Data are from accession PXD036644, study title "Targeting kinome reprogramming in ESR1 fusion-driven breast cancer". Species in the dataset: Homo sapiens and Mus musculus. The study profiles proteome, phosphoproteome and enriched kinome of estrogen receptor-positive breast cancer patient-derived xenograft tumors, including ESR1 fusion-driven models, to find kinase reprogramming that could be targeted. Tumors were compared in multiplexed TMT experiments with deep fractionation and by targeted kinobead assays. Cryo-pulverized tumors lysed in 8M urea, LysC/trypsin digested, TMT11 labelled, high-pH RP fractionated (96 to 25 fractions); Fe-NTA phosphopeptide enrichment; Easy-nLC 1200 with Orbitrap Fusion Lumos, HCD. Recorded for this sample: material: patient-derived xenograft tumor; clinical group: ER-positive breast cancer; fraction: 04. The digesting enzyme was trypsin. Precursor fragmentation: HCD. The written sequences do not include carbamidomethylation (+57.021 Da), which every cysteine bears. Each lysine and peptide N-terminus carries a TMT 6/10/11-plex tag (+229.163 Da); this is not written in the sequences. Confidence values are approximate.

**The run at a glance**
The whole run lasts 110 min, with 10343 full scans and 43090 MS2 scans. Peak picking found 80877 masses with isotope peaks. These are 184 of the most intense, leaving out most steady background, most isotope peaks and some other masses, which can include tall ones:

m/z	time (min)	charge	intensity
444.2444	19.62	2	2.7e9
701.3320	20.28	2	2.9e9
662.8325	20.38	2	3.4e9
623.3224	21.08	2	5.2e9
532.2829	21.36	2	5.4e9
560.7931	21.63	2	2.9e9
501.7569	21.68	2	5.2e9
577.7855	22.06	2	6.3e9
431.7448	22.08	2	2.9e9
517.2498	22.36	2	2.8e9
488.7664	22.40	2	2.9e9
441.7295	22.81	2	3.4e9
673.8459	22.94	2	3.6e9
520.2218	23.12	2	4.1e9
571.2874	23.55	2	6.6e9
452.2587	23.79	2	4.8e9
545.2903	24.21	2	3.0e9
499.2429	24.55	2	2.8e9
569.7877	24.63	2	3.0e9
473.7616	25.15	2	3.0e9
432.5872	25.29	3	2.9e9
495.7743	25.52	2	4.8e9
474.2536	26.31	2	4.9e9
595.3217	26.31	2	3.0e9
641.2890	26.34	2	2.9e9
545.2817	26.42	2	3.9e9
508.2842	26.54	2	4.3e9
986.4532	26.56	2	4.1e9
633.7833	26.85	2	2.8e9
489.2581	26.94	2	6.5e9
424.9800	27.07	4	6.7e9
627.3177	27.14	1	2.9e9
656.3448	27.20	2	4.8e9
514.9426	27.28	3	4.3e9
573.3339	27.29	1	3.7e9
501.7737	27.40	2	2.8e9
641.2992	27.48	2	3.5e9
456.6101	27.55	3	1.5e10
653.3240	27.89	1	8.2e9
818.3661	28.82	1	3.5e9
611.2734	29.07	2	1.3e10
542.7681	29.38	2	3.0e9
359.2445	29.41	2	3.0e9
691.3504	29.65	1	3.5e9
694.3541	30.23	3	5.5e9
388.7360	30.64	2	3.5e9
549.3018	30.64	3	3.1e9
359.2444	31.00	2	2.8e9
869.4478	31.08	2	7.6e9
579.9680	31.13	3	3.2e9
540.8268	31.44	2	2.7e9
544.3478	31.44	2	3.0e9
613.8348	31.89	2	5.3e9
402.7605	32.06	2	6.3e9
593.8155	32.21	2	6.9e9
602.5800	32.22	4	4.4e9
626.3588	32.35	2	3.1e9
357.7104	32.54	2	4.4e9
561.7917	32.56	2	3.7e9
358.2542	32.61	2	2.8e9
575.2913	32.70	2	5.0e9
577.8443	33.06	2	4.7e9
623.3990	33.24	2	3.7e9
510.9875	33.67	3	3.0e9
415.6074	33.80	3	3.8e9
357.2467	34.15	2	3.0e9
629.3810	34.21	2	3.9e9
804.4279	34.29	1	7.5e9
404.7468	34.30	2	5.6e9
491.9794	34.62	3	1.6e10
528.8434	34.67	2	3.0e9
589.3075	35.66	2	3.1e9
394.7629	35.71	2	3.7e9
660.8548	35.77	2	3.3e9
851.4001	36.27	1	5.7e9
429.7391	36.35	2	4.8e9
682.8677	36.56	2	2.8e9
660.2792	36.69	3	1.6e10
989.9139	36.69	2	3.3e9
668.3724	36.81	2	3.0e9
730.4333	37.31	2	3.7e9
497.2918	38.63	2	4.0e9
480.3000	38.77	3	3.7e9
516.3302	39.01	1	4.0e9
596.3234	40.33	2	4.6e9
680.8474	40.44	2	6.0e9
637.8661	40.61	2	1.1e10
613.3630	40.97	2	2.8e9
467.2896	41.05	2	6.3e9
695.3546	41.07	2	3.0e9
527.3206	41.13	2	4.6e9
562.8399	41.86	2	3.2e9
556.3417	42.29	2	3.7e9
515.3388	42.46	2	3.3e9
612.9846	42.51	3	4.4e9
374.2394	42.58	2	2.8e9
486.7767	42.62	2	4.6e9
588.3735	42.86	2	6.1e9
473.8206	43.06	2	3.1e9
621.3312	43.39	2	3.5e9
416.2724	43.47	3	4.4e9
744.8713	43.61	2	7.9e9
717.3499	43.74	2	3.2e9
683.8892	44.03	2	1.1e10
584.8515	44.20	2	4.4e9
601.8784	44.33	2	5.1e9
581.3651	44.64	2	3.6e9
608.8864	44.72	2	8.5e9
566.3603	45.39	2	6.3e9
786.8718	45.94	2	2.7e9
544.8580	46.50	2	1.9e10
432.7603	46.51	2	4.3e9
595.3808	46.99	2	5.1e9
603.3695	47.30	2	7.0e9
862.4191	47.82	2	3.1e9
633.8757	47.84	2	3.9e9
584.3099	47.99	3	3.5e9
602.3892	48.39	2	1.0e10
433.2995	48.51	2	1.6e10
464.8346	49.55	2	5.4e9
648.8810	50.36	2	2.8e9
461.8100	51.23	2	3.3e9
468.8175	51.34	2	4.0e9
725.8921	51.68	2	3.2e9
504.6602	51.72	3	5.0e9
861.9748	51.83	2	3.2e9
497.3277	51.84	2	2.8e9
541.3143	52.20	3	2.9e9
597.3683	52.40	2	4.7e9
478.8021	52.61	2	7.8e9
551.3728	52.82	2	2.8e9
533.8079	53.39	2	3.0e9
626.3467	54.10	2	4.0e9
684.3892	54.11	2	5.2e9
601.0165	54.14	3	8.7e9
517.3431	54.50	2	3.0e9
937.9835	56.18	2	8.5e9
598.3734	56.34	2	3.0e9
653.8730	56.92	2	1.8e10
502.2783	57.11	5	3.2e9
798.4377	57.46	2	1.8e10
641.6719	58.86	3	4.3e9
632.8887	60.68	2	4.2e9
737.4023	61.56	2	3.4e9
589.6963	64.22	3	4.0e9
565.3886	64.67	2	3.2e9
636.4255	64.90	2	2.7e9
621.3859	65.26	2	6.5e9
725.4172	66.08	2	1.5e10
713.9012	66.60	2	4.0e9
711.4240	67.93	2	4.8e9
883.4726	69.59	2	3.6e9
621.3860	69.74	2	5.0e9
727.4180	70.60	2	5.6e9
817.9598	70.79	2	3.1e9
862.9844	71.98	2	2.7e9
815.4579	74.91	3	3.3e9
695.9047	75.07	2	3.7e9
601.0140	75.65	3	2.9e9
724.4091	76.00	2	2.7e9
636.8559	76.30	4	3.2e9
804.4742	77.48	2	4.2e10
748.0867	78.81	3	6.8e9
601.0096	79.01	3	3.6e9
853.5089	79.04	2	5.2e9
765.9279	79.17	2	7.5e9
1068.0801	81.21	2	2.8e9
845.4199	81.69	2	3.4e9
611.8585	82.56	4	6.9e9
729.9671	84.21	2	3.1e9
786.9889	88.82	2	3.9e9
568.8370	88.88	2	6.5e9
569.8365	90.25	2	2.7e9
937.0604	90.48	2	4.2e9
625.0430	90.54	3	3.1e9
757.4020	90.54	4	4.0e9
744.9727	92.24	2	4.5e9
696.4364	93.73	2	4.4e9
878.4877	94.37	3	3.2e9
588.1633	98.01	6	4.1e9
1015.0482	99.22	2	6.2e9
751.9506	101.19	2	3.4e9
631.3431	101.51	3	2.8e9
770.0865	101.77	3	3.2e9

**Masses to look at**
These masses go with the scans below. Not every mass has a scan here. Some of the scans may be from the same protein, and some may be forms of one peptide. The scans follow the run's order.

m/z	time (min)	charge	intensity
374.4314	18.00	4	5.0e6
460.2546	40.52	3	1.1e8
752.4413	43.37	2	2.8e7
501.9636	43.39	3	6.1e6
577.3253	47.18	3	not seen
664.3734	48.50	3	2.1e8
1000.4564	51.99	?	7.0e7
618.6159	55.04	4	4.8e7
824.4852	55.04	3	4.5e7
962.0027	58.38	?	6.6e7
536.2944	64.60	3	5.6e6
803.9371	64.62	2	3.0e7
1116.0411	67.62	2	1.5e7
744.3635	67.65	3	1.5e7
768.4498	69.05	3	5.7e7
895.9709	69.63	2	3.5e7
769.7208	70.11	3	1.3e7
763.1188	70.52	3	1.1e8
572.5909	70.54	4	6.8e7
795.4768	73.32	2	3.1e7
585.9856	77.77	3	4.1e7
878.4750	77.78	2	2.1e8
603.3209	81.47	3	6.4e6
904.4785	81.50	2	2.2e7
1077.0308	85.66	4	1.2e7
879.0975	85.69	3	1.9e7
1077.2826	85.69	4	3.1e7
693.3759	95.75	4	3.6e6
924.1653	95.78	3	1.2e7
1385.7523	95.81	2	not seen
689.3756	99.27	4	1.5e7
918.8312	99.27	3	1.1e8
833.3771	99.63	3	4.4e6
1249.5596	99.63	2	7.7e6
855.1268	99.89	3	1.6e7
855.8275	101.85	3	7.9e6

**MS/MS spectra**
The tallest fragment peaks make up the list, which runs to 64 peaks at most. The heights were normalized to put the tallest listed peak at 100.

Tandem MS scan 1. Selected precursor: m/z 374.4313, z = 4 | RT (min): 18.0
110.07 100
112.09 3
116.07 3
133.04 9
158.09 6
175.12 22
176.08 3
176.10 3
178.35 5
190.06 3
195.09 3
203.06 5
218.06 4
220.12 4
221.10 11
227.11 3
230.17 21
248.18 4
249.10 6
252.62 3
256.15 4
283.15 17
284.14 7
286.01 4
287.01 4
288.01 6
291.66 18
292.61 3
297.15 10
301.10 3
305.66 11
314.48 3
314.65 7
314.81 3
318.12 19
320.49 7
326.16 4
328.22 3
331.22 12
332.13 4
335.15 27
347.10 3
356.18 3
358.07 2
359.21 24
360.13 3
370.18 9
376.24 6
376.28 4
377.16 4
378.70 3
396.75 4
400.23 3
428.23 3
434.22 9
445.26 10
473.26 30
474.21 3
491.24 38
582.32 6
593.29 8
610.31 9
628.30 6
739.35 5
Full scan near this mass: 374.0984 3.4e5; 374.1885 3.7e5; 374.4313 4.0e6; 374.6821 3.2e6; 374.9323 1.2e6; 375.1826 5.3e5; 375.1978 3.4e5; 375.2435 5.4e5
Peak assignments:
imm. H 110.07
y4 491.24
b2 473.26
y2 335.15
b1 359.21
y1 175.12
tag ion 230.17
y2-NH3 318.12
a1 331.22
b3 2+ 305.66
b3-NH3 2+ 297.15
a2 445.26
b4 2+ 370.18
y3 434.22
b3 610.31
imm. C(cam) 133.04
b3-NH3 593.29
y5 2+ 314.65
y1-NH3 158.09
a3 582.32
y5 628.30
b4 739.35
imm. R-NH3 112.09
int HG 195.09
y4-NH3 474.21
Sequences that fit:
* ENHEQHGVCR | very high

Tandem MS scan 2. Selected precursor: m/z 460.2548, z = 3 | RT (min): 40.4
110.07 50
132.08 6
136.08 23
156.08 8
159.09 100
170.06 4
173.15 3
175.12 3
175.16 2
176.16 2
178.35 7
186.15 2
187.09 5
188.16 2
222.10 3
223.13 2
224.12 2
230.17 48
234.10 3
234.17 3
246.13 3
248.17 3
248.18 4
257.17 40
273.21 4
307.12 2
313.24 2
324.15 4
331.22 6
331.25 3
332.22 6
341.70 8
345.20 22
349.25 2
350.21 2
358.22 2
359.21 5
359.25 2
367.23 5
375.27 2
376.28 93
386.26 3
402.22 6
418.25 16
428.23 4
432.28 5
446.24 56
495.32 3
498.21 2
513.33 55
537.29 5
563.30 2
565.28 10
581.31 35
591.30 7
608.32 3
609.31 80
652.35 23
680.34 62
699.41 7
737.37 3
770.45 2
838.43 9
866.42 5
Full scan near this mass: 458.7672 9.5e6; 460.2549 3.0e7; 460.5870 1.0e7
Peak assignments:
imm. W 159.09
y1 376.28
b3 609.31
b4 680.34
b2 446.24
y2 513.33
imm. H 110.07
tag ion 230.17
y2 2+ 257.17
a3 581.31
a4 652.35
imm. Y 136.08
b1 345.20
a2 418.25
a5 838.43
y3-NH3 2+ 341.70
b3-H2O 591.30
y3 699.41
b5 866.42
b2-H2O 428.23
int WH 324.15
y2-H2O 495.32
y1-NH3 359.25
y4 770.45
y3 2+ 350.21
Sequences that fit:
* DTYAWHK | very high

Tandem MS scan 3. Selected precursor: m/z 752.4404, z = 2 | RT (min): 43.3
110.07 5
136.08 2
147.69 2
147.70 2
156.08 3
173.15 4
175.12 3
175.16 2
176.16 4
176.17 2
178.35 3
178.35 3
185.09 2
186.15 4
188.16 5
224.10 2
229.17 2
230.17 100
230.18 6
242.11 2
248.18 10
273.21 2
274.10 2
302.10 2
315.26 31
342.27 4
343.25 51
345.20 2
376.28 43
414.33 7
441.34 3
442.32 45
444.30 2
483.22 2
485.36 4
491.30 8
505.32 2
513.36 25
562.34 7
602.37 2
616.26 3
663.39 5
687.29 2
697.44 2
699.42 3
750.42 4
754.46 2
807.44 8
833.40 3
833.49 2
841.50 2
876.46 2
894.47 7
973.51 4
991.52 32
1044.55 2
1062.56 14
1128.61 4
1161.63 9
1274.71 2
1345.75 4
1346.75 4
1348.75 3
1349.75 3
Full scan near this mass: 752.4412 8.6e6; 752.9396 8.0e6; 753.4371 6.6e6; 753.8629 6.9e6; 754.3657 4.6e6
Peak assignments:
tag ion 230.17
b1 343.25
b2 442.32
y1 376.28
y8 991.52
a1 315.26
b3 513.36
y9 1062.56
y10 1161.63
y2 491.30
y6 807.44
y7 894.47
y3 562.34
a2 414.33
y4 663.39
a3 485.36
y8-H2O 973.51
b10 1128.61
y5 750.42
int PSG 242.11
int PS 185.09
b6 754.46
y9-H2O 1044.55
b7 841.50
int PSG-H2O 224.10
b5 697.44
y7-H2O 876.46
Sequences that fit:
* IVAPSGSTADK | very high

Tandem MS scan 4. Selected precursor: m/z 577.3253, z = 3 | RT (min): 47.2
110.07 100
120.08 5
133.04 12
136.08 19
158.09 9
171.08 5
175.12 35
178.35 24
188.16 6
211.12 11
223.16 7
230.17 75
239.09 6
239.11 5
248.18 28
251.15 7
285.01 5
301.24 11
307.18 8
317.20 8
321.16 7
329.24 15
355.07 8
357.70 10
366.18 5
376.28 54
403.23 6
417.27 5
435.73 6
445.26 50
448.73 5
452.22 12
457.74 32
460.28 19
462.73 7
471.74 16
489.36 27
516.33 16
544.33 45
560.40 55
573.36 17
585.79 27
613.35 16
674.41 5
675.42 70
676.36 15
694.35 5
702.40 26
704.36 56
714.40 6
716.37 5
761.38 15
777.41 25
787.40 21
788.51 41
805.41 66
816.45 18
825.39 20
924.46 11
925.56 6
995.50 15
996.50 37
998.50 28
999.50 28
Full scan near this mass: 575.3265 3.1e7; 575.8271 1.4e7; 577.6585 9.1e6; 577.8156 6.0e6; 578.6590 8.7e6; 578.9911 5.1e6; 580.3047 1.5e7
Peak assignments:
imm. H 110.07
tag ion 230.17
y4 675.42
b5 805.41
b4 704.36
y3 560.40
y1 376.28
b2 445.26
b3 544.33
y5 788.51
y2 489.36
b8 2+ 585.79
a5 777.41
b5-H2O 787.40
b6 2+ 471.74
a3 516.33
a4 676.36
imm. C(cam) 133.04
int TH-CO 211.12
b6-H2O 924.46
b1 317.20
b6-H2O 2+ 462.73
int HL 251.15
int HL-CO 223.16
y6 925.56
int TH 239.11
a2 417.27
int HLD 366.18
Sequences that fit:
* SQVCTHLDALK | very high

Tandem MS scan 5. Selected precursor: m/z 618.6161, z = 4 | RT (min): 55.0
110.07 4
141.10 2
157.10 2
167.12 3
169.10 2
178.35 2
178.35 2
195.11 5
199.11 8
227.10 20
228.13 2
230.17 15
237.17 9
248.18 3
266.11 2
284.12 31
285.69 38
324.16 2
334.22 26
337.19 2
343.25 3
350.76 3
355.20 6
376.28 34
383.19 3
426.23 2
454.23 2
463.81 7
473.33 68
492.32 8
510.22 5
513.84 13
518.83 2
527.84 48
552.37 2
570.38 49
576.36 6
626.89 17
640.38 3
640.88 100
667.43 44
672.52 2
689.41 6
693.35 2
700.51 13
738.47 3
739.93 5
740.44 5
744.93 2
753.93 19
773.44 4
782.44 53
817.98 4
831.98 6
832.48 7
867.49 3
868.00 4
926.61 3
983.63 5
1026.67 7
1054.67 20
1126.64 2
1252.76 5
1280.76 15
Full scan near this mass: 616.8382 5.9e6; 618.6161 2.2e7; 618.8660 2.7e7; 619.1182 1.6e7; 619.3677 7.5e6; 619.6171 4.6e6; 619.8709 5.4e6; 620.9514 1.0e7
Peak assignments:
b8 2+ 640.88
y2 473.33
b11 2+ 782.44
y3 570.38
b6 2+ 527.84
y4 667.43
y3 2+ 285.69
y1 376.28
int PEG 284.12
y4 2+ 334.22
b6 1054.67
int PE 227.10
b10 2+ 753.93
b8 1280.76
tag ion 230.17
b2 700.51
y2 2+ 237.17
b5 2+ 492.32
int PE-CO 199.11
a6 1026.67
b4 2+ 463.81
b12 2+ isotope 832.48
b12 2+ 831.98
b7 2+ 576.36
b9 2+ 689.41
b5 983.63
int PP 195.11
a8 1252.76
int PEPEG 510.22
b13 2+ isotope 868.00
int PP-CO 167.12
int PEGV 383.19
b1 343.25
y5 738.47
b4 926.61
b2 2+ 350.76
b13 2+ 867.49
y3-H2O 552.37
int AP 169.10
int PEP 324.16
int AP-CO 141.10
int GV 157.10
a2 672.52
b6-H2O 2+ 518.83
int PEGVA 454.23
int AAPP 337.19
int PEG-H2O 266.11
int GVA 228.13
Sequences that fit:
* LKPEGAPEPEGVAAPPPK | very high

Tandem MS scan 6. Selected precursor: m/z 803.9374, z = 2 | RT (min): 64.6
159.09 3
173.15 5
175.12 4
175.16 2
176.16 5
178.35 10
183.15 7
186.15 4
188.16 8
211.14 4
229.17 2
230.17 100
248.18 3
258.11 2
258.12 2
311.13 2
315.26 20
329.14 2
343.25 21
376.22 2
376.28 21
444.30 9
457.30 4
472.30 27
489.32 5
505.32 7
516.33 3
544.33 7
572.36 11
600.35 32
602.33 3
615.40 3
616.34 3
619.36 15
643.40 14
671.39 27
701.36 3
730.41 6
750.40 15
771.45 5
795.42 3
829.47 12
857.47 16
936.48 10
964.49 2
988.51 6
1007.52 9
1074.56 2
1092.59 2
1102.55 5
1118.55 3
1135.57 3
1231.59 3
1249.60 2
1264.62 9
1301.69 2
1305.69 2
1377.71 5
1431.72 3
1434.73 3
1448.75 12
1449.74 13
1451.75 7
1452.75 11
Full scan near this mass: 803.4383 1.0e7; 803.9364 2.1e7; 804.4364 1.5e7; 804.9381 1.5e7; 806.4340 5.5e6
Peak assignments:
tag ion 230.17
b3 600.35
b4 671.39
b2 472.30
b1 343.25
y1 376.28
a1 315.26
b5 857.47
y3 619.36
y4 750.40
a4 643.40
a5 829.47
a3 572.36
y5 936.48
y8 1264.62
y6 1007.52
a2 444.30
y2 505.32
b6 988.51
b7 1102.55
imm. W 159.09
y7 1135.57
y3-NH3 602.33
y7-NH3 1118.55
b8 1231.59
prec-NH3 2+ 795.42
a7 1074.56
int EQ 258.11
int AW 258.12
int EQA 329.14
int EQA-H2O 311.13
Sequences that fit:
* LEQAWMNEK | very high

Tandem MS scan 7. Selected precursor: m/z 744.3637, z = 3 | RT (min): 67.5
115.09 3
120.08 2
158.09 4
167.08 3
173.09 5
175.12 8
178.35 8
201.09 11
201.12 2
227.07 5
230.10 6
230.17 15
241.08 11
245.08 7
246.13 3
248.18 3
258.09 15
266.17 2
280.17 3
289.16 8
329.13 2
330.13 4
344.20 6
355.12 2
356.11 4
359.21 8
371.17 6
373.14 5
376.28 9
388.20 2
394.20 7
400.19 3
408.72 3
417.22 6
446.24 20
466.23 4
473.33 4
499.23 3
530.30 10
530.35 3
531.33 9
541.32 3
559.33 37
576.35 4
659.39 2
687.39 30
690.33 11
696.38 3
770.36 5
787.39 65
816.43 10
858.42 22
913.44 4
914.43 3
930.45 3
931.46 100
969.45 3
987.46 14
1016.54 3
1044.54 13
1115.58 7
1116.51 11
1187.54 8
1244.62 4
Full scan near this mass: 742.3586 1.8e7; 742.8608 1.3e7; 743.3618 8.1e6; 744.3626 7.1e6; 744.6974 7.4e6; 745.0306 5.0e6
Peak assignments:
b6 931.46
y7 787.39
b3 559.33
b4 687.39
y8 858.42
b2 446.24
int PC 258.09
tag ion 230.17
y9 987.46
b7 1044.54
int AE 201.09
y6 690.33
y10 1116.51
b5 816.43
y5 530.30
a3 531.33
y11 1187.54
y1 175.12
b1 359.21
y3 289.16
b8 1115.58
y7 2+ 394.20
int ED 245.08
y4 417.22
int PC-CO 230.10
int PCL 371.17
y7-NH3 770.36
int AE-CO 173.09
int ED-H2O 227.07
int QED 373.14
int AEE 330.13
b9 1244.62
b6-H2O 913.44
y1-NH3 158.09
int PCLQ 499.23
b6-NH3 914.43
y9-H2O 969.45
b3-H2O 541.32
a7 1016.54
y4-NH3 400.19
int APC 329.13
int QED-H2O 355.12
int SI 201.12
a4 659.39
Sequences that fit:
* ESIQEDLAEEAPCLQGGR | very high

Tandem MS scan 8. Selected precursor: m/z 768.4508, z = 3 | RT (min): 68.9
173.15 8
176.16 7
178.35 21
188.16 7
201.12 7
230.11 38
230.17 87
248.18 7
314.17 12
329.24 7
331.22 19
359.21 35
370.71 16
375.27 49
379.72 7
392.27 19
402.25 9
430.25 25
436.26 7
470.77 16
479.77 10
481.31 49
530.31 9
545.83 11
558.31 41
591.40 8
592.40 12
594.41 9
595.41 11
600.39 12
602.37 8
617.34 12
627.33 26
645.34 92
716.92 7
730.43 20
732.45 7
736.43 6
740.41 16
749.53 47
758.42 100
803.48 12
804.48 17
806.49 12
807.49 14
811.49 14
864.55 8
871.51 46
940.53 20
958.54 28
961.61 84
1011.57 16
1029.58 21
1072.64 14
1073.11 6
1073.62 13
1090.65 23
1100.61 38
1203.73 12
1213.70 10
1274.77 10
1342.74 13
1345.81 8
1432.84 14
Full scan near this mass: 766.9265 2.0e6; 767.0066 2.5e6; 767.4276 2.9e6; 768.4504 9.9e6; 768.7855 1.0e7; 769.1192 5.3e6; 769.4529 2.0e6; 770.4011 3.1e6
Peak assignments:
b5 758.42
b4 645.34
tag ion 230.17
y4 961.61
y4 2+ 481.31
b6 871.51
b3 558.31
int SAA 230.11
b9 1100.61
b1 359.21
b7 958.54
b4-H2O 627.33
b2 430.25
y5 1090.65
b8 1029.58
a5 730.43
b7-H2O 940.53
a1 331.22
b8-H2O 1011.57
b5-H2O 740.41
y9 1432.84
y5-H2O 1072.64
y5-NH3 1073.62
b11 1342.74
int AIE 314.17
y6 1203.73
a4 617.34
y5 2+ 545.83
y7 1274.77
b10 1213.70
a3 530.31
a2 402.25
y8 1345.81
y6 2+ 602.37
y9 2+ 716.92
int SL 201.12
Sequences that fit:
* EAQSLISAAIEP[Oxidation]DKK | low

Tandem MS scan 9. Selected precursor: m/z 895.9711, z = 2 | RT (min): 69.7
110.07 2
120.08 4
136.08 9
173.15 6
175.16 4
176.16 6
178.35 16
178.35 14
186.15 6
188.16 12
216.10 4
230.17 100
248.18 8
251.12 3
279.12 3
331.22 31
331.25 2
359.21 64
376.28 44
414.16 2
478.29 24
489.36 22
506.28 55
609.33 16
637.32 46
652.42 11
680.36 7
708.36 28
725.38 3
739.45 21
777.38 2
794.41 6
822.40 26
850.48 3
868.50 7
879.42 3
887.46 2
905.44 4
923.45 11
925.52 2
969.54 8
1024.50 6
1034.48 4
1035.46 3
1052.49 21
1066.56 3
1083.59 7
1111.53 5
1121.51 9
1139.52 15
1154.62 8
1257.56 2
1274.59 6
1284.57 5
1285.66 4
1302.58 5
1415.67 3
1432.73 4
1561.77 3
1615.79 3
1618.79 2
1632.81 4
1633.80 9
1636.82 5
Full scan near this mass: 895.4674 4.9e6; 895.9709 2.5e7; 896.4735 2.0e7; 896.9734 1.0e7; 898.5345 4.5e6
Peak assignments:
tag ion 230.17
b1 359.21
b2 506.28
b3 637.32
y1 376.28
a1 331.22
b4 708.36
b5 822.40
a2 478.29
y2 489.36
b7 1052.49
y4 739.45
a3 609.33
b8 1139.52
y3 652.42
b6 923.45
imm. Y 136.08
b8-H2O 1121.51
y6 969.54
y8 1154.62
y5 868.50
y7 1083.59
a4 680.36
a5 794.41
a7 1024.50
a9 1274.59
b9 1302.58
b9-H2O 1284.57
a8 1111.53
b6-H2O 905.44
y10 1432.73
int NT 216.10
y9 1285.66
b7-H2O 1034.48
imm. F 120.08
y5-H2O 850.48
int FM 279.12
b7-NH3 1035.46
y7-NH3 1066.56
b10 1415.67
int FM-CO 251.12
prec-NH3 2+ 887.46
Sequences that fit:
* EFMANTESYLK | very high

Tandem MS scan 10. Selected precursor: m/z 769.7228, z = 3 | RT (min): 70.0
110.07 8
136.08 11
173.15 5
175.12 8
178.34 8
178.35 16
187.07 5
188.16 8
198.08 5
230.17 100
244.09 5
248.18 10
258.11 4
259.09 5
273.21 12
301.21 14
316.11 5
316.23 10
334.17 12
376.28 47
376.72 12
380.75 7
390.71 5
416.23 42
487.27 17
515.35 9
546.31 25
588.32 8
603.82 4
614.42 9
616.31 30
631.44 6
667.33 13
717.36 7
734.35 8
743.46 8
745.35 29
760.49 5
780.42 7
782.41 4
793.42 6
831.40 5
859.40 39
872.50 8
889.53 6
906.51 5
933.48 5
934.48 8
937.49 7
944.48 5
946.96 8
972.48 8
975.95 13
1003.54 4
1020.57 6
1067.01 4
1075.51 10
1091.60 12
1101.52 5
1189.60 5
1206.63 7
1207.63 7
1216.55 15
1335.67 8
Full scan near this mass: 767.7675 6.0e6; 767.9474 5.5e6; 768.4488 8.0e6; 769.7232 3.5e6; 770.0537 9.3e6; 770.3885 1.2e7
Peak assignments:
tag ion 230.17
y1 376.28
b2 416.23
b6 859.40
b4 616.31
b5 745.35
y7 2+ 546.31
b3 487.27
b9 1216.55
b1 301.21
y7 1091.60
a1 273.21
y3 2+ 316.23
y2-NH3 515.35
y3-NH3 614.42
b7 972.48
y4-NH3 743.46
a4 588.32
y5-NH3 872.50
y9 1335.67
y8 isotope 1207.63
y4 2+ 380.75
a5 717.36
y8 1206.63
y3 631.44
y6 1020.57
y5 889.53
int EN 244.09
b8 1101.52
int DA 187.07
a6 831.40
int EE 259.09
a7 944.48
int DAE 316.11
y8-NH3 1189.60
y4 760.49
y6-NH3 1003.54
y8 2+ 603.82
Sequences that fit:
* ADAEENLEDAMEEVRK | very high

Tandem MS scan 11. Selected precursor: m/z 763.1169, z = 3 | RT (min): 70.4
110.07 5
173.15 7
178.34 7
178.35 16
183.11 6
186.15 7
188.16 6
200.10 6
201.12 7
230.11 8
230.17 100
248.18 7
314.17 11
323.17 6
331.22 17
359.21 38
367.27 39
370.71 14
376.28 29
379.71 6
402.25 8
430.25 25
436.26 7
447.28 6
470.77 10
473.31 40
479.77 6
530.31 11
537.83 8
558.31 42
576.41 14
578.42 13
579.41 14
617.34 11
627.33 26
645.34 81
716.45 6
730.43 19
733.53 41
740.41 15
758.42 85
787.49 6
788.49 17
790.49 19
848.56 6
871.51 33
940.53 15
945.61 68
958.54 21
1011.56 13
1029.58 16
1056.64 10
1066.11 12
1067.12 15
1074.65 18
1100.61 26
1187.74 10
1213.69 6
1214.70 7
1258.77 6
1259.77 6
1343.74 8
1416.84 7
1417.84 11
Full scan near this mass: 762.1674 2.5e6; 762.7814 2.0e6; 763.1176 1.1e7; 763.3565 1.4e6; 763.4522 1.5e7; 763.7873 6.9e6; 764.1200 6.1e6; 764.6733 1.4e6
Peak assignments:
tag ion 230.17
b5 758.42
b4 645.34
y4 945.61
b3 558.31
y2 733.53
y4 2+ 473.31
y2 2+ 367.27
b1 359.21
b6 871.51
y1 376.28
b9 1100.61
b4-H2O 627.33
b2 430.25
b7 958.54
a5 730.43
y5 1074.65
a1 331.22
b8 1029.58
b7-H2O 940.53
b5-H2O 740.41
b8-H2O 1011.56
a4 617.34
int AIE 314.17
a3 530.31
y9 isotope 1417.84
y5-H2O 1056.64
y6 1187.74
int SAA 230.11
a2 402.25
y5 2+ 537.83
y9 1416.84
int SL 201.12
b10 isotope 1214.70
y7 isotope 1259.77
y7 1258.77
b10 1213.69
y3 848.56
int SL-H2O 183.11
int AQ 200.10
Sequences that fit:
* EAQSLISAAIEPDKK | very high

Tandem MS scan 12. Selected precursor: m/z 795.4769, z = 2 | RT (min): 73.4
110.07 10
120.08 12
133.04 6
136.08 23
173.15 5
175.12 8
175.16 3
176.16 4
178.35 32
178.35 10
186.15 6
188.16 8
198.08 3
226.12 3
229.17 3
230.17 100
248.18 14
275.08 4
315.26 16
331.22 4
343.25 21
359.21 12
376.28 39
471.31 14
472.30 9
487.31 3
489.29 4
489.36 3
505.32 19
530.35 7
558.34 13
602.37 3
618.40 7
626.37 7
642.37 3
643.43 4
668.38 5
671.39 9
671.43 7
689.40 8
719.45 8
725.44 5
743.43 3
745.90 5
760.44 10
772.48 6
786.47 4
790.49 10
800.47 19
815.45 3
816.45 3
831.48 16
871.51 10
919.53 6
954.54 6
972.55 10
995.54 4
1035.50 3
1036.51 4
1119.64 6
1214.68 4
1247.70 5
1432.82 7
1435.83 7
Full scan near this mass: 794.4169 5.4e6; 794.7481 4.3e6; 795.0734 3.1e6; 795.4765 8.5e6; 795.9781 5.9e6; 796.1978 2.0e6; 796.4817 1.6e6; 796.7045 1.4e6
Peak assignments:
tag ion 230.17
y1 376.28
b1 343.25
y2 505.32
b5 800.47
a1 315.26
b2 471.31
b3 558.34
b7 972.55
y5 790.49
b6 871.51
y4 719.45
b4 671.43
y3 618.40
a3 530.35
y6 919.53
y8 1119.64
y5-H2O 772.48
b7-H2O 954.54
y9 1247.70
a4 643.43
b9 1214.68
prec-H2O 2+ 786.47
y2-H2O 487.31
Sequences that fit:
* IQSLEATIEK | very high

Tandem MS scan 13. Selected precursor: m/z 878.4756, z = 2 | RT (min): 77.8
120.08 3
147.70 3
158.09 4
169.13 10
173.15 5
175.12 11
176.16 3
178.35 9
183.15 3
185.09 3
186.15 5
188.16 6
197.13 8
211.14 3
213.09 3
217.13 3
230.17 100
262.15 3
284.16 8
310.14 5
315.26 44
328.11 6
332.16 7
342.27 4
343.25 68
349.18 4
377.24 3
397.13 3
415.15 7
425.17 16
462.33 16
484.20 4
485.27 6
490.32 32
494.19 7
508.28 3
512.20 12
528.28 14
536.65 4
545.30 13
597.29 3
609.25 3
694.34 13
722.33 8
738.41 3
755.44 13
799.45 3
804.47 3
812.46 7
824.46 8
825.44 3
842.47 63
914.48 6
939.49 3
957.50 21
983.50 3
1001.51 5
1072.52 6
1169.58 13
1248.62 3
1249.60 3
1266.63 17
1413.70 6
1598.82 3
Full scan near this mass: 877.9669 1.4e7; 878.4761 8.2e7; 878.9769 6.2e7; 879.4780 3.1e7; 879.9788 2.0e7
Peak assignments:
tag ion 230.17
b1 343.25
y8 842.47
a1 315.26
b2 490.32
y9 957.50
y12 1266.63
int PPDD 425.17
a2 462.33
y5-NH3 528.28
y5 545.30
y7 755.44
y11 1169.58
int PPDDS 512.20
y1 175.12
int PV-CO 169.13
int PVS 284.16
int PV 197.13
y8-H2O 824.46
int PDDS 415.15
y3-NH3 332.16
y13 1413.70
int PDD 328.11
b6 914.48
y10 1072.52
b7 1001.51
int PPD 310.14
y1-NH3 158.09
y3 349.18
int PL 211.14
y8-NH3 825.44
b5 799.45
b7-H2O 983.50
int SP 185.09
imm. F 120.08
int PL-CO 183.15
int PD 213.09
y12-NH3 1249.60
y12-H2O 1248.62
y2 262.15
y9-H2O 939.49
int PPDDSP 609.25
y7-NH3 738.41
Sequences that fit:
* LFPPDDSPLPVSSR | very high

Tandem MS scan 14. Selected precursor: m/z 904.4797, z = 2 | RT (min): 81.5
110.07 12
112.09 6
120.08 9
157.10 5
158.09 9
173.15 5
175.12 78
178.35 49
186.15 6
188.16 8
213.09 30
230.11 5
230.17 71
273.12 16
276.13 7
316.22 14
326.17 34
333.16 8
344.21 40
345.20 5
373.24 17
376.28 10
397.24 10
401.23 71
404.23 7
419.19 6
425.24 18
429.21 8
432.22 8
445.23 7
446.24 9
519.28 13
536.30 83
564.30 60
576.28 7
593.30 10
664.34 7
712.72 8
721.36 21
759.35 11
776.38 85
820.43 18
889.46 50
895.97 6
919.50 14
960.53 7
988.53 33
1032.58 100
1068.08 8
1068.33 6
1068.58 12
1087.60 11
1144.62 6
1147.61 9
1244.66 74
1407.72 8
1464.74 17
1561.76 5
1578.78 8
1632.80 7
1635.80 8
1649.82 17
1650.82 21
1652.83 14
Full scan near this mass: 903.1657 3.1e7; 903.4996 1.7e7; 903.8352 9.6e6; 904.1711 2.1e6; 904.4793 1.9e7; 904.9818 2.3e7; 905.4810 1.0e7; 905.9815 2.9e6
Peak assignments:
y10 1032.58
b5 776.38
a3 536.30
y1 175.12
y12 1244.66
tag ion 230.17
b2 401.23
b3 564.30
b6 889.46
b1 344.21
int PDL 326.17
b7 988.53
int PD 213.09
y7 721.36
int PDLV 425.24
y8 820.43
a2 373.24
y14 1464.74
y2-NH3 273.12
y9 919.50
a1 316.22
b5-NH3 759.35
b8 1087.60
y5 593.30
imm. F 120.08
y1-NH3 158.09
y11 1147.61
y4 446.24
y13 1407.72
int GAFG 333.16
y4-NH3 429.21
int GAF 276.13
y5-NH3 576.28
y6 664.34
a7 960.53
prec-NH3 2+ 895.97
imm. R-NH3 112.09
int FGVD 419.19
b9 1144.62
int VG 157.10
Sequences that fit:
* NGYPDLVVGAFGVDR | very high

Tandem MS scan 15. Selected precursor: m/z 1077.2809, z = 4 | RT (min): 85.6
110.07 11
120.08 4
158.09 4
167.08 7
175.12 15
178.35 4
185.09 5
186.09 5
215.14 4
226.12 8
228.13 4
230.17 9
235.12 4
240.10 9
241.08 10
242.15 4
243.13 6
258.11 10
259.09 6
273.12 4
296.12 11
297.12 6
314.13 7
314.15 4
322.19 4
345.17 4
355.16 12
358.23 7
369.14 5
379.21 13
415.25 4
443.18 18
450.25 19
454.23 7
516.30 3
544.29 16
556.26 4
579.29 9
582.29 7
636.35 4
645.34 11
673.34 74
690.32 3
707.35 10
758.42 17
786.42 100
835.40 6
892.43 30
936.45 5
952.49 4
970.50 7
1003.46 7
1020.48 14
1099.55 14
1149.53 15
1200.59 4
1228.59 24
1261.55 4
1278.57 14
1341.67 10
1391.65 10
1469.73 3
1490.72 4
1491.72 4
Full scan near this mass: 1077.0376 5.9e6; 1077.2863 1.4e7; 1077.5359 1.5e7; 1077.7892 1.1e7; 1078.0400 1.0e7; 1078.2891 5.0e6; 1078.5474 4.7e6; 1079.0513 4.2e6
Peak assignments:
b5 786.42
b4 673.34
y8 892.43
b9 1228.59
y4 450.25
int PSEE 443.18
a5 758.42
b3 544.29
y10 1149.53
y1 175.12
y11 1278.57
y9 1020.48
b8 1099.55
y3 379.21
int PQE 355.16
a4 645.34
int PSE-H2O 296.12
imm. H 110.07
y12 1391.65
int EE-H2O 241.08
int QE 258.11
y6 707.35
b10 1341.67
int QE-H2O 240.10
y5 579.29
tag ion 230.17
int PQ 226.12
b1 358.23
int PS-H2O 167.08
int PSE 314.13
y9-NH3 1003.46
int PQEV 454.23
b7 970.50
int PQEVQ 582.29
int EE 259.09
y7 835.40
int EL 243.13
int PS 185.09
int QG 186.09
int EL-CO 215.14
int HP 235.12
int LQ 242.15
b7-H2O 952.49
y11-NH3 1261.55
y1-NH3 158.09
a9 1200.59
int QGQ 314.15
y2 322.19
y13 isotope 1491.72
y13 1490.72
b2 415.25
int PSEEL 556.26
int SQG 273.12
imm. F 120.08
int VQ 228.13
y6-NH3 690.32
b11 1469.73
a3 516.30
Sequences that fit:
* QGEELPSEELQESQGLLHPQEVQVLEEQGQQEAGFR via the M+1 peak | high

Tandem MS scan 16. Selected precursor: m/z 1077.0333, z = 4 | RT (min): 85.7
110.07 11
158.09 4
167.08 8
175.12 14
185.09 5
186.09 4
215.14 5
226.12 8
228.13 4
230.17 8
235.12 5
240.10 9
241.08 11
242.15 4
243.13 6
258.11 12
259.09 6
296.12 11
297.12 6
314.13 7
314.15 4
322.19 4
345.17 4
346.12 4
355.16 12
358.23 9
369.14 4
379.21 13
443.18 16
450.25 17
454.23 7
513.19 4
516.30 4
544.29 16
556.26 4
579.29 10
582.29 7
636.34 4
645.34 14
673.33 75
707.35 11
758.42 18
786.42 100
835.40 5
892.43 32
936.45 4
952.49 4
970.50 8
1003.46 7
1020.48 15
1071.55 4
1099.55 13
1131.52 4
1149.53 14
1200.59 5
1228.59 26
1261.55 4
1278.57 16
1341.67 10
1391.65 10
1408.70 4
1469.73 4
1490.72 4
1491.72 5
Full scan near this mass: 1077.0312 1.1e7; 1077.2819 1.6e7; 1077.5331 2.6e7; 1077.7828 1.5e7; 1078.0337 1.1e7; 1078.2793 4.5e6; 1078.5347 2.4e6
Peak assignments:
b5 786.42
b4 673.33
y8 892.43
b9 1228.59
a5 758.42
y4 450.25
y11 1278.57
b3 544.29
int PSEE 443.18
y9 1020.48
y10 1149.53
a4 645.34
y1 175.12
b8 1099.55
y3 379.21
int QE 258.11
int PQE 355.16
y6 707.35
int EE-H2O 241.08
imm. H 110.07
int PSE-H2O 296.12
y12 1391.65
y5 579.29
b10 1341.67
b1 358.23
int QE-H2O 240.10
b7 970.50
tag ion 230.17
int PQ 226.12
int PS-H2O 167.08
int PQEVQ 582.29
int PQEV 454.23
y9-NH3 1003.46
int PSE 314.13
int EE 259.09
int EL 243.13
y7 835.40
int HP 235.12
int EL-CO 215.14
a9 1200.59
int PS 185.09
y13 isotope 1491.72
int QG 186.09
int VQ 228.13
int LQ 242.15
y2 322.19
b7-H2O 952.49
y1-NH3 158.09
a3 516.30
int PSEEL 556.26
y13 1490.72
int QGQ 314.15
b11 1469.73
y10-H2O 1131.52
y11-NH3 1261.55
a8 1071.55
int SEE 346.12
Sequences that fit:
* QGEELPSEELQESQGLLHPQEVQVLEEQGQQEAGFR | very high

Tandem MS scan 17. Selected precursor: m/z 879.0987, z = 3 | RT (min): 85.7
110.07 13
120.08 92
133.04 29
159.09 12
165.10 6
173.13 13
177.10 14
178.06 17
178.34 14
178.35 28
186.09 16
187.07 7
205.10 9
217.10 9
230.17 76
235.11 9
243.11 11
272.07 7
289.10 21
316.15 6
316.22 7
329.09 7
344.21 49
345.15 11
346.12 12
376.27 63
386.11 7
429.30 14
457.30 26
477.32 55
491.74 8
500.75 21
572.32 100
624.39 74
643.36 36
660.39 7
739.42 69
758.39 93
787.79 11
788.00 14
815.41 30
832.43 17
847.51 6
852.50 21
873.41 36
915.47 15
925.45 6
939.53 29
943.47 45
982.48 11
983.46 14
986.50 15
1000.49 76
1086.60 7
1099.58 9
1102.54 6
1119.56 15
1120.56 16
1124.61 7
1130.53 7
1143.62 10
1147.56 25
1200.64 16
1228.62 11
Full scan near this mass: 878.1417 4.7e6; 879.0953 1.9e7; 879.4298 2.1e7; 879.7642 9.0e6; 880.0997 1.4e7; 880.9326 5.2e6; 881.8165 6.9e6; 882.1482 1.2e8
Peak assignments:
b3 572.32
b5 758.39
imm. F 120.08
tag ion 230.17
b8 1000.49
y3 624.39
y4 739.42
y1 376.27
y2 477.32
b1 344.21
b7 943.47
b4 643.36
b6 815.41
imm. C(cam) 133.04
y6 939.53
b2 457.30
b9 1147.56
int CQ 289.10
y5 852.50
y9 1200.64
int GQ 186.09
a9 isotope 1120.56
a9 1119.56
a7 915.47
a2 429.30
int GF-CO 177.10
b8-NH3 983.46
int CQG 346.12
int GQG 243.11
b8-H2O 982.48
y8 1143.62
int GF 205.10
int FS-H2O 217.10
int FS 235.11
a1 316.22
b9-NH3 1130.53
int DA 187.07
y7 1086.60
int SID 316.15
b7-H2O 925.45
Sequences that fit:
* NIDADGQGFCQGGFSIDFTK | very high

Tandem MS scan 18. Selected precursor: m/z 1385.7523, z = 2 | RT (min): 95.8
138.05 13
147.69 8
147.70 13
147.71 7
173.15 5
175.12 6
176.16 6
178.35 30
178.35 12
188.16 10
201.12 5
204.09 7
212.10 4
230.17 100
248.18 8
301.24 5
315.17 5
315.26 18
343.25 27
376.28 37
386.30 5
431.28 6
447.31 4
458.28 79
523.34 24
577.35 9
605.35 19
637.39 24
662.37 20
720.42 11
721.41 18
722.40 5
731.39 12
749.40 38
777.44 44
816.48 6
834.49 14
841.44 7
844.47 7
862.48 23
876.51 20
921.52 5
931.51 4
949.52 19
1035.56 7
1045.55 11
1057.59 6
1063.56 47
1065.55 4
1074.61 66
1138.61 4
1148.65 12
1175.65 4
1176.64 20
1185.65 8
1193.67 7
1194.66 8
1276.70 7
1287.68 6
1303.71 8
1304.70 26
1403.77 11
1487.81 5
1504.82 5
Peak assignments:
tag ion 230.17
b2 458.28
y8-CH4SO 1074.61
b8 1063.56
y5-CH4SO 777.44
b5 749.40
y1 376.28
b1 343.25
b10 1304.70
y2 523.34
y3 637.39
b6 862.48
y6-CH4SO 876.51
b4 662.37
b9 1176.64
b3 605.35
b7 949.52
a5 721.41
a1 315.26
a6 834.49
a9 1148.65
b5-H2O 731.39
b11 1403.77
b8-H2O 1045.55
y4-CH4SO 720.42
a3 577.35
y10-CH4SO 1303.71
a10 1276.70
y5 841.44
b6-H2O 844.47
a8 1035.56
b10-NH3 1287.68
int LSN 315.17
a7 921.52
b12 1504.82
int SL 201.12
b7-H2O 931.51
y8 1138.61
Sequences that fit:
* LDFGSLSNLQVTQPTVGM[Oxidation]NFK | high

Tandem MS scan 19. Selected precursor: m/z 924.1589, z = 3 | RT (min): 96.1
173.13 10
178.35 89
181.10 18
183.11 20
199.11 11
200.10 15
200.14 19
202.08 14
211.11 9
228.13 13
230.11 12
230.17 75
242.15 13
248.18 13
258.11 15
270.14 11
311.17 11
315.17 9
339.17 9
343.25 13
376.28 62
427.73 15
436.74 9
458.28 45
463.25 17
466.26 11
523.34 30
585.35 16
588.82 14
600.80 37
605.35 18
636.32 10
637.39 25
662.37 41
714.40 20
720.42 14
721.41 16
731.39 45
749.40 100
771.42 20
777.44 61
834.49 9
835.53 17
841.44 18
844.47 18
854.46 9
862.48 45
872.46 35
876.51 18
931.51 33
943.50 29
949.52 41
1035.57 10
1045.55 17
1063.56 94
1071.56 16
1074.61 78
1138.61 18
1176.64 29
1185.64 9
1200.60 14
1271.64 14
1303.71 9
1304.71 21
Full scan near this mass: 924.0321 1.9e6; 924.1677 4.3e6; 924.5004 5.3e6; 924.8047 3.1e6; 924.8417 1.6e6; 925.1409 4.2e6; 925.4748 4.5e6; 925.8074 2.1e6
Same neutral mass as scan 18, at another charge and at about the same time. Shared peaks include that scan's b8, b9, b10, y1, y2, y3, y5 and y8.
Peak assignments:
b5 749.40
b8 1063.56
y8-CH4SO 1074.61
tag ion 230.17
y1 376.28
y5-CH4SO 777.44
b2 458.28
b5-H2O 731.39
b6 862.48
b4 662.37
b7 949.52
b7-H2O 931.51
y2 523.34
b9 1176.64
y3 637.39
b10 1304.71
int NL-CO 200.14
y6-CH4SO 876.51
b3 605.35
b6-H2O 844.47
y5 841.44
int PT-H2O 181.10
y8 1138.61
b8-H2O 1045.55
a5 721.41
y4-CH4SO 720.42
int SN 202.08
b1 343.25
int LQ 242.15
int NL 228.13
int TQ 230.11
int PT 199.11
a8 1035.57
a6 834.49
y10-CH4SO 1303.71
int LSN 315.17
Sequences that fit:
* LDFGSLSNLQVTQPTVGM[Oxidation]NFK | high

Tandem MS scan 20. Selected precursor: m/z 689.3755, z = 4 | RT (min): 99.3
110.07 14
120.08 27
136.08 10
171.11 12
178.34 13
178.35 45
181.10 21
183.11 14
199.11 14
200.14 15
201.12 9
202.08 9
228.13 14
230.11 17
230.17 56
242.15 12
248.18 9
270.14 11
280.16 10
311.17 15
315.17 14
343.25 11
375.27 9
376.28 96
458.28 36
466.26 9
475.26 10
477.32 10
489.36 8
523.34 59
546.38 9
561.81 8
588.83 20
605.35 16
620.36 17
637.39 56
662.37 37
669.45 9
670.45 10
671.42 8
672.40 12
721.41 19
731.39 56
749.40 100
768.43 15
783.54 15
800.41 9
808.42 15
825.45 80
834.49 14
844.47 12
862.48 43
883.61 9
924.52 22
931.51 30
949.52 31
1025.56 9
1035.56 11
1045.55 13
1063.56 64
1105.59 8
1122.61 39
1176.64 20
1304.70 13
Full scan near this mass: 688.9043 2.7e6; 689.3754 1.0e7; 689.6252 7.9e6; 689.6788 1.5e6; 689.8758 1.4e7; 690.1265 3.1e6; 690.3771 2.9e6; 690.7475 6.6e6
Relative to scan 19, this peptide measures about 15.98 Da lighter. Shared peaks include that scan's b6, b7, b8, b9, b10, y1, y2 and y3. Shifted by that mass: that scan's y5 to 825.45, y8 to 1122.61.
Peak assignments:
b5 749.40
y1 376.28
y5 825.45
b8 1063.56
y2 523.34
y3 637.39
b5-H2O 731.39
tag ion 230.17
b6 862.48
y8 1122.61
b4 662.37
b2 458.28
b7 949.52
b7-H2O 931.51
imm. F 120.08
y6 924.52
int PT-H2O 181.10
b9 1176.64
a5 721.41
y3-NH3 620.36
int TQ 230.11
b3 605.35
y5-NH3 808.42
int NL-CO 200.14
y4 768.43
int PT 199.11
a6 834.49
int NL 228.13
int SL-H2O 183.11
int LSN 315.17
b8-H2O 1045.55
b10 1304.70
b6-H2O 844.47
int LQ 242.15
int PT-CO 171.11
a8 1035.56
b1 343.25
int SL 201.12
int SN 202.08
y7 1025.56
y8-NH3 1105.59
y8 2+ 561.81
Sequences that fit:
* LDFGSLSNLQVTQPTVGMNFK | very high

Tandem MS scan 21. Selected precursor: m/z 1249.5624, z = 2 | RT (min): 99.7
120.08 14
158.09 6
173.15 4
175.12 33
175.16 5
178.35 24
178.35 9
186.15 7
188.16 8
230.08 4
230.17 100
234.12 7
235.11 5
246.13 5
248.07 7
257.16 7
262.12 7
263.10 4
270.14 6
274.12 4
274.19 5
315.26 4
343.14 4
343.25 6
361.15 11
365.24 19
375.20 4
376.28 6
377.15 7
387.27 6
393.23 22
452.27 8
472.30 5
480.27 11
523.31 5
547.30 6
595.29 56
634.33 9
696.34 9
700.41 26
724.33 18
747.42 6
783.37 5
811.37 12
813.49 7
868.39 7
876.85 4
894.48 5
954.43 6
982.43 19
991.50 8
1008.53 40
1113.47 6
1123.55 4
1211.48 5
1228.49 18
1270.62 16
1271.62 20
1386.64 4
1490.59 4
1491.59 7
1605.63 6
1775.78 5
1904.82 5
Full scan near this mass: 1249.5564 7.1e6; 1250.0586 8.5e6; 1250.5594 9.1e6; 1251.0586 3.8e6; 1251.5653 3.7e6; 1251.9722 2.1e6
Peak assignments:
tag ion 230.17
b3 595.29
y8 1008.53
y1 175.12
b1 393.23
y10 isotope 1271.62
a1 365.24
b7 982.43
b9 1228.49
b4 724.33
y10 1270.62
imm. F 120.08
b5 811.37
int ISC 361.15
b2 480.27
a4 696.34
y5 634.33
y8-NH3 991.50
a2 452.27
b6 868.39
int SC 248.07
int FDN 377.15
y2-NH3 257.16
int NF 262.12
int NF-CO 234.12
b11 isotope 1491.59
y3 387.27
b8 1113.47
y4 547.30
y1-NH3 158.09
a7 954.43
y6 747.42
int CL-CO 246.13
y2 274.19
a5 783.37
y7 894.48
b9-NH3 1211.48
int DF-CO 235.11
int NFI 375.20
int DN 230.08
y9 1123.55
int DF 263.10
int ISC-H2O 343.14
int CL 274.12
b11 1490.59
Sequences that fit:
* YSDESGNMDFDNFISCLVR | very high

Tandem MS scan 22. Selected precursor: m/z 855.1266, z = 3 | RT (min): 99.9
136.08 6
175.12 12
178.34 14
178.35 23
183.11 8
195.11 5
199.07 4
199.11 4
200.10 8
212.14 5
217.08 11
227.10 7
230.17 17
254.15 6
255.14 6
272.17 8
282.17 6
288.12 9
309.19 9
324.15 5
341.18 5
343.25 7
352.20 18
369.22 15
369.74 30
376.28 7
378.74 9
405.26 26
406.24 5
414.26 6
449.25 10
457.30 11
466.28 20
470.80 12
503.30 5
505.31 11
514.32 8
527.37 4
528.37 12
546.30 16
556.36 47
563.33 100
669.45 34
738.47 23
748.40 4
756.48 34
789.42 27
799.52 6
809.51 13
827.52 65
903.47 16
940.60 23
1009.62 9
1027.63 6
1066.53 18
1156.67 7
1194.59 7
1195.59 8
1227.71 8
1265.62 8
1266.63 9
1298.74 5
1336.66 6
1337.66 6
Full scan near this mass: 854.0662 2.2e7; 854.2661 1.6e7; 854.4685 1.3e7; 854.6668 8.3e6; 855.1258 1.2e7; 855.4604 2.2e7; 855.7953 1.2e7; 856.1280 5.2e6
Peak assignments:
y5 563.33
b7 827.52
b4 556.36
b6 756.48
b5 669.45
y7 789.42
b8 940.60
b6-H2O 738.47
y4 466.28
y3-NH3 352.20
y9 1066.53
tag ion 230.17
y8 903.47
y5-NH3 546.30
y3 369.22
b7-H2O 809.51
a4 528.37
y1 175.12
int SE 217.08
b3 457.30
y4-NH3 449.25
b9-H2O 1009.62
int SEA 288.12
y11 isotope 1266.63
y11 1265.62
y2 272.17
b11 1227.71
y10 isotope 1195.59
int AQ 200.10
int PE 227.10
b10 1156.67
y10 1194.59
b1 343.25
y12 isotope 1337.66
a7 799.52
y12 1336.66
y2-NH3 255.14
y5 2+ 282.17
b9 1027.63
imm. Y 136.08
int PP 195.11
b12 1298.74
int PEP 324.15
int PE-CO 199.11
int SE-H2O 199.07
Sequences that fit:
* LGGVISAISEAAAQYNPEPPPPR | very high

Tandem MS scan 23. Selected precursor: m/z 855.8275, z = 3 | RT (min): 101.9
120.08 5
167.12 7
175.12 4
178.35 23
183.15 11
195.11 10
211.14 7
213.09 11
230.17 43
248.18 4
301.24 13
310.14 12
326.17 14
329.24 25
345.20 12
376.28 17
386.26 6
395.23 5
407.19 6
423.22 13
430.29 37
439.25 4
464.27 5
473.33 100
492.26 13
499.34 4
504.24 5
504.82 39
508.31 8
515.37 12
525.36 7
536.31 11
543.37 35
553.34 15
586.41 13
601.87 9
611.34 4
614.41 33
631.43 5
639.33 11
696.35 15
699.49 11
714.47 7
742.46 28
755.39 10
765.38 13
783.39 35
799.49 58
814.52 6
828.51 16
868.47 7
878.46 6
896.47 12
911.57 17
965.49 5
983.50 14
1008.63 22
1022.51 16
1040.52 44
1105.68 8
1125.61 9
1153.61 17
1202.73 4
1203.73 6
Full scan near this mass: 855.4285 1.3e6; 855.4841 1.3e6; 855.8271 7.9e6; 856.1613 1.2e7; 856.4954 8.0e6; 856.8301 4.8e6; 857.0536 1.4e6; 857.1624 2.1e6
Peak assignments:
y2 473.33
b8 1040.52
tag ion 230.17
y7 2+ 504.82
b5 783.39
y7 1008.63
y1 376.28
y6 911.57
b9 1153.61
b8-H2O 1022.51
b4 696.35
y8 2+ 553.34
int PDL 326.17
b7 983.50
b5-H2O 765.38
y3 586.41
int PPDL 423.22
b2 492.26
int PPD 310.14
b6 896.47
b1 345.20
int IP-CO 183.15
b3 639.33
int PD 213.09
int PPDLL 536.31
y4 699.49
a5 755.39
int PP 195.11
a9 1125.61
y9 2+ 601.87
y8 1105.68
int PP-CO 167.12
int IP 211.14
a6 868.47
y9 isotope 1203.73
b6-H2O 878.46
y5 814.52
int PPPD 407.19
a2 464.27
imm. F 120.08
int PPPPD 504.24
b7-H2O 965.49
a3 611.34
int PDLL 439.25
y9 1202.73
Sequences that fit:
* DFFGSISGIPLPPPPDLLPK | very high

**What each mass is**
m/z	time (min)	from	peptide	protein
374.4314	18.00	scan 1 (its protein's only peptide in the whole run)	ENHEQHGVCR	KLK12 (rests on one peptide)
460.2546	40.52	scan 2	DTYAWHK	INPPL1
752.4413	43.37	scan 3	IVAPSGSTADK	Atic
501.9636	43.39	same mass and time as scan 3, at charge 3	IVAPSGSTADK	Atic
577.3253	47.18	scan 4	SQVCTHLDALK	AK1
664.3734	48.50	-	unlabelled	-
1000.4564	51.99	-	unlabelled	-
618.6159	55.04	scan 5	LKPEGAPEPEGVAAPPPK	INPPL1
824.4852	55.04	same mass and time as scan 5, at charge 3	LKPEGAPEPEGVAAPPPK	INPPL1
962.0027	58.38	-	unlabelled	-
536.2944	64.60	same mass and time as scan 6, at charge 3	LEQAWMNEK	GINS4
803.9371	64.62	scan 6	LEQAWMNEK	GINS4
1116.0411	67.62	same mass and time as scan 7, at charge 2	ESIQEDLAEEAPCLQGGR	INPPL1
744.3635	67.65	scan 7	ESIQEDLAEEAPCLQGGR	INPPL1
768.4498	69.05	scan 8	EAQSLISAAIEP[Oxidation]DKK (uncertain)	SRSF11, if the peptide is right
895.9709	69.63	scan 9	EFMANTESYLK	GINS4
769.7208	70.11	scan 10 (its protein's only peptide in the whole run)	ADAEENLEDAMEEVRK	LMBRD2 (rests on one peptide)
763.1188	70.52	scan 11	EAQSLISAAIEPDKK	SRSF11
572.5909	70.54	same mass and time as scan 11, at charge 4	EAQSLISAAIEPDKK	SRSF11
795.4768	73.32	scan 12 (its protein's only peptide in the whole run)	IQSLEATIEK	TBC1D1 (rests on one peptide)
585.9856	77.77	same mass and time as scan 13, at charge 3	LFPPDDSPLPVSSR	SRSF11
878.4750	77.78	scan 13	LFPPDDSPLPVSSR	SRSF11
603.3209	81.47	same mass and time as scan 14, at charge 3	NGYPDLVVGAFGVDR	Itgav
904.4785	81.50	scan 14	NGYPDLVVGAFGVDR	Itgav
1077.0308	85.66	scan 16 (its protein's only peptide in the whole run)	QGEELPSEELQESQGLLHPQEVQVLEEQGQQEAGFR	ARHGEF35 (rests on one peptide)
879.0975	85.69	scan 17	NIDADGQGFCQGGFSIDFTK	Itgav
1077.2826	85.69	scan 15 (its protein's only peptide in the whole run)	QGEELPSEELQESQGLLHPQEVQVLEEQGQQEAGFR via the M+1 peak	ARHGEF35 (rests on one peptide)
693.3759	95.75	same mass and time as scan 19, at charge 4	LDFGSLSNLQVTQPTVGM[Oxidation]NFK	RPS17
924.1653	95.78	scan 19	LDFGSLSNLQVTQPTVGM[Oxidation]NFK	RPS17
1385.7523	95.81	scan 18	LDFGSLSNLQVTQPTVGM[Oxidation]NFK	RPS17
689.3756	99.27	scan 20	LDFGSLSNLQVTQPTVGMNFK	RPS17
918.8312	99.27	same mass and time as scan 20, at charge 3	LDFGSLSNLQVTQPTVGMNFK	RPS17
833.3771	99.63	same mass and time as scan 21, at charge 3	YSDESGNMDFDNFISCLVR	CAPNS1
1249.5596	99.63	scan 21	YSDESGNMDFDNFISCLVR	CAPNS1
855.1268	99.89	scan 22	LGGVISAISEAAAQYNPEPPPPR	CAPNS1
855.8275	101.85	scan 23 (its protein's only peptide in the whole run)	DFFGSISGIPLPPPPDLLPK	GLB1L2 (rests on one peptide)

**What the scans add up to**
- Scans 2, 5 and 7: 3 peptides of Phosphatidylinositol 3,4,5-trisphosphate 5-phosphatase 2 (INPPL1, O15357, Homo sapiens). These scans cover residues 669-675, 961-978 and 1175-1192 of its 1258 residues.
- Scans 6 and 9: 2 peptides of DNA replication complex GINS protein SLD5 (GINS4, Q9BRT9, Homo sapiens). These scans cover residues 30-38 and 132-142 of its 223 residues.
- Scans 11 and 13: 2 peptides of Serine/arginine-rich splicing factor 11 (SRSF11, Q05519, Homo sapiens). These scans cover residues 64-77 and 228-242 of its 484 residues. Scan 8 may belong here too.
- Scans 14 and 17: 2 peptides of Integrin alpha-V (Itgav, P43406, Mus musculus). These scans cover residues 176-195 and 447-461 of its 1044 residues.
- Scans 21 and 22: 2 peptides of Calpain small subunit 1 (CAPNS1, P04632, Homo sapiens). These scans cover residues 62-84 and 217-235 of its 268 residues.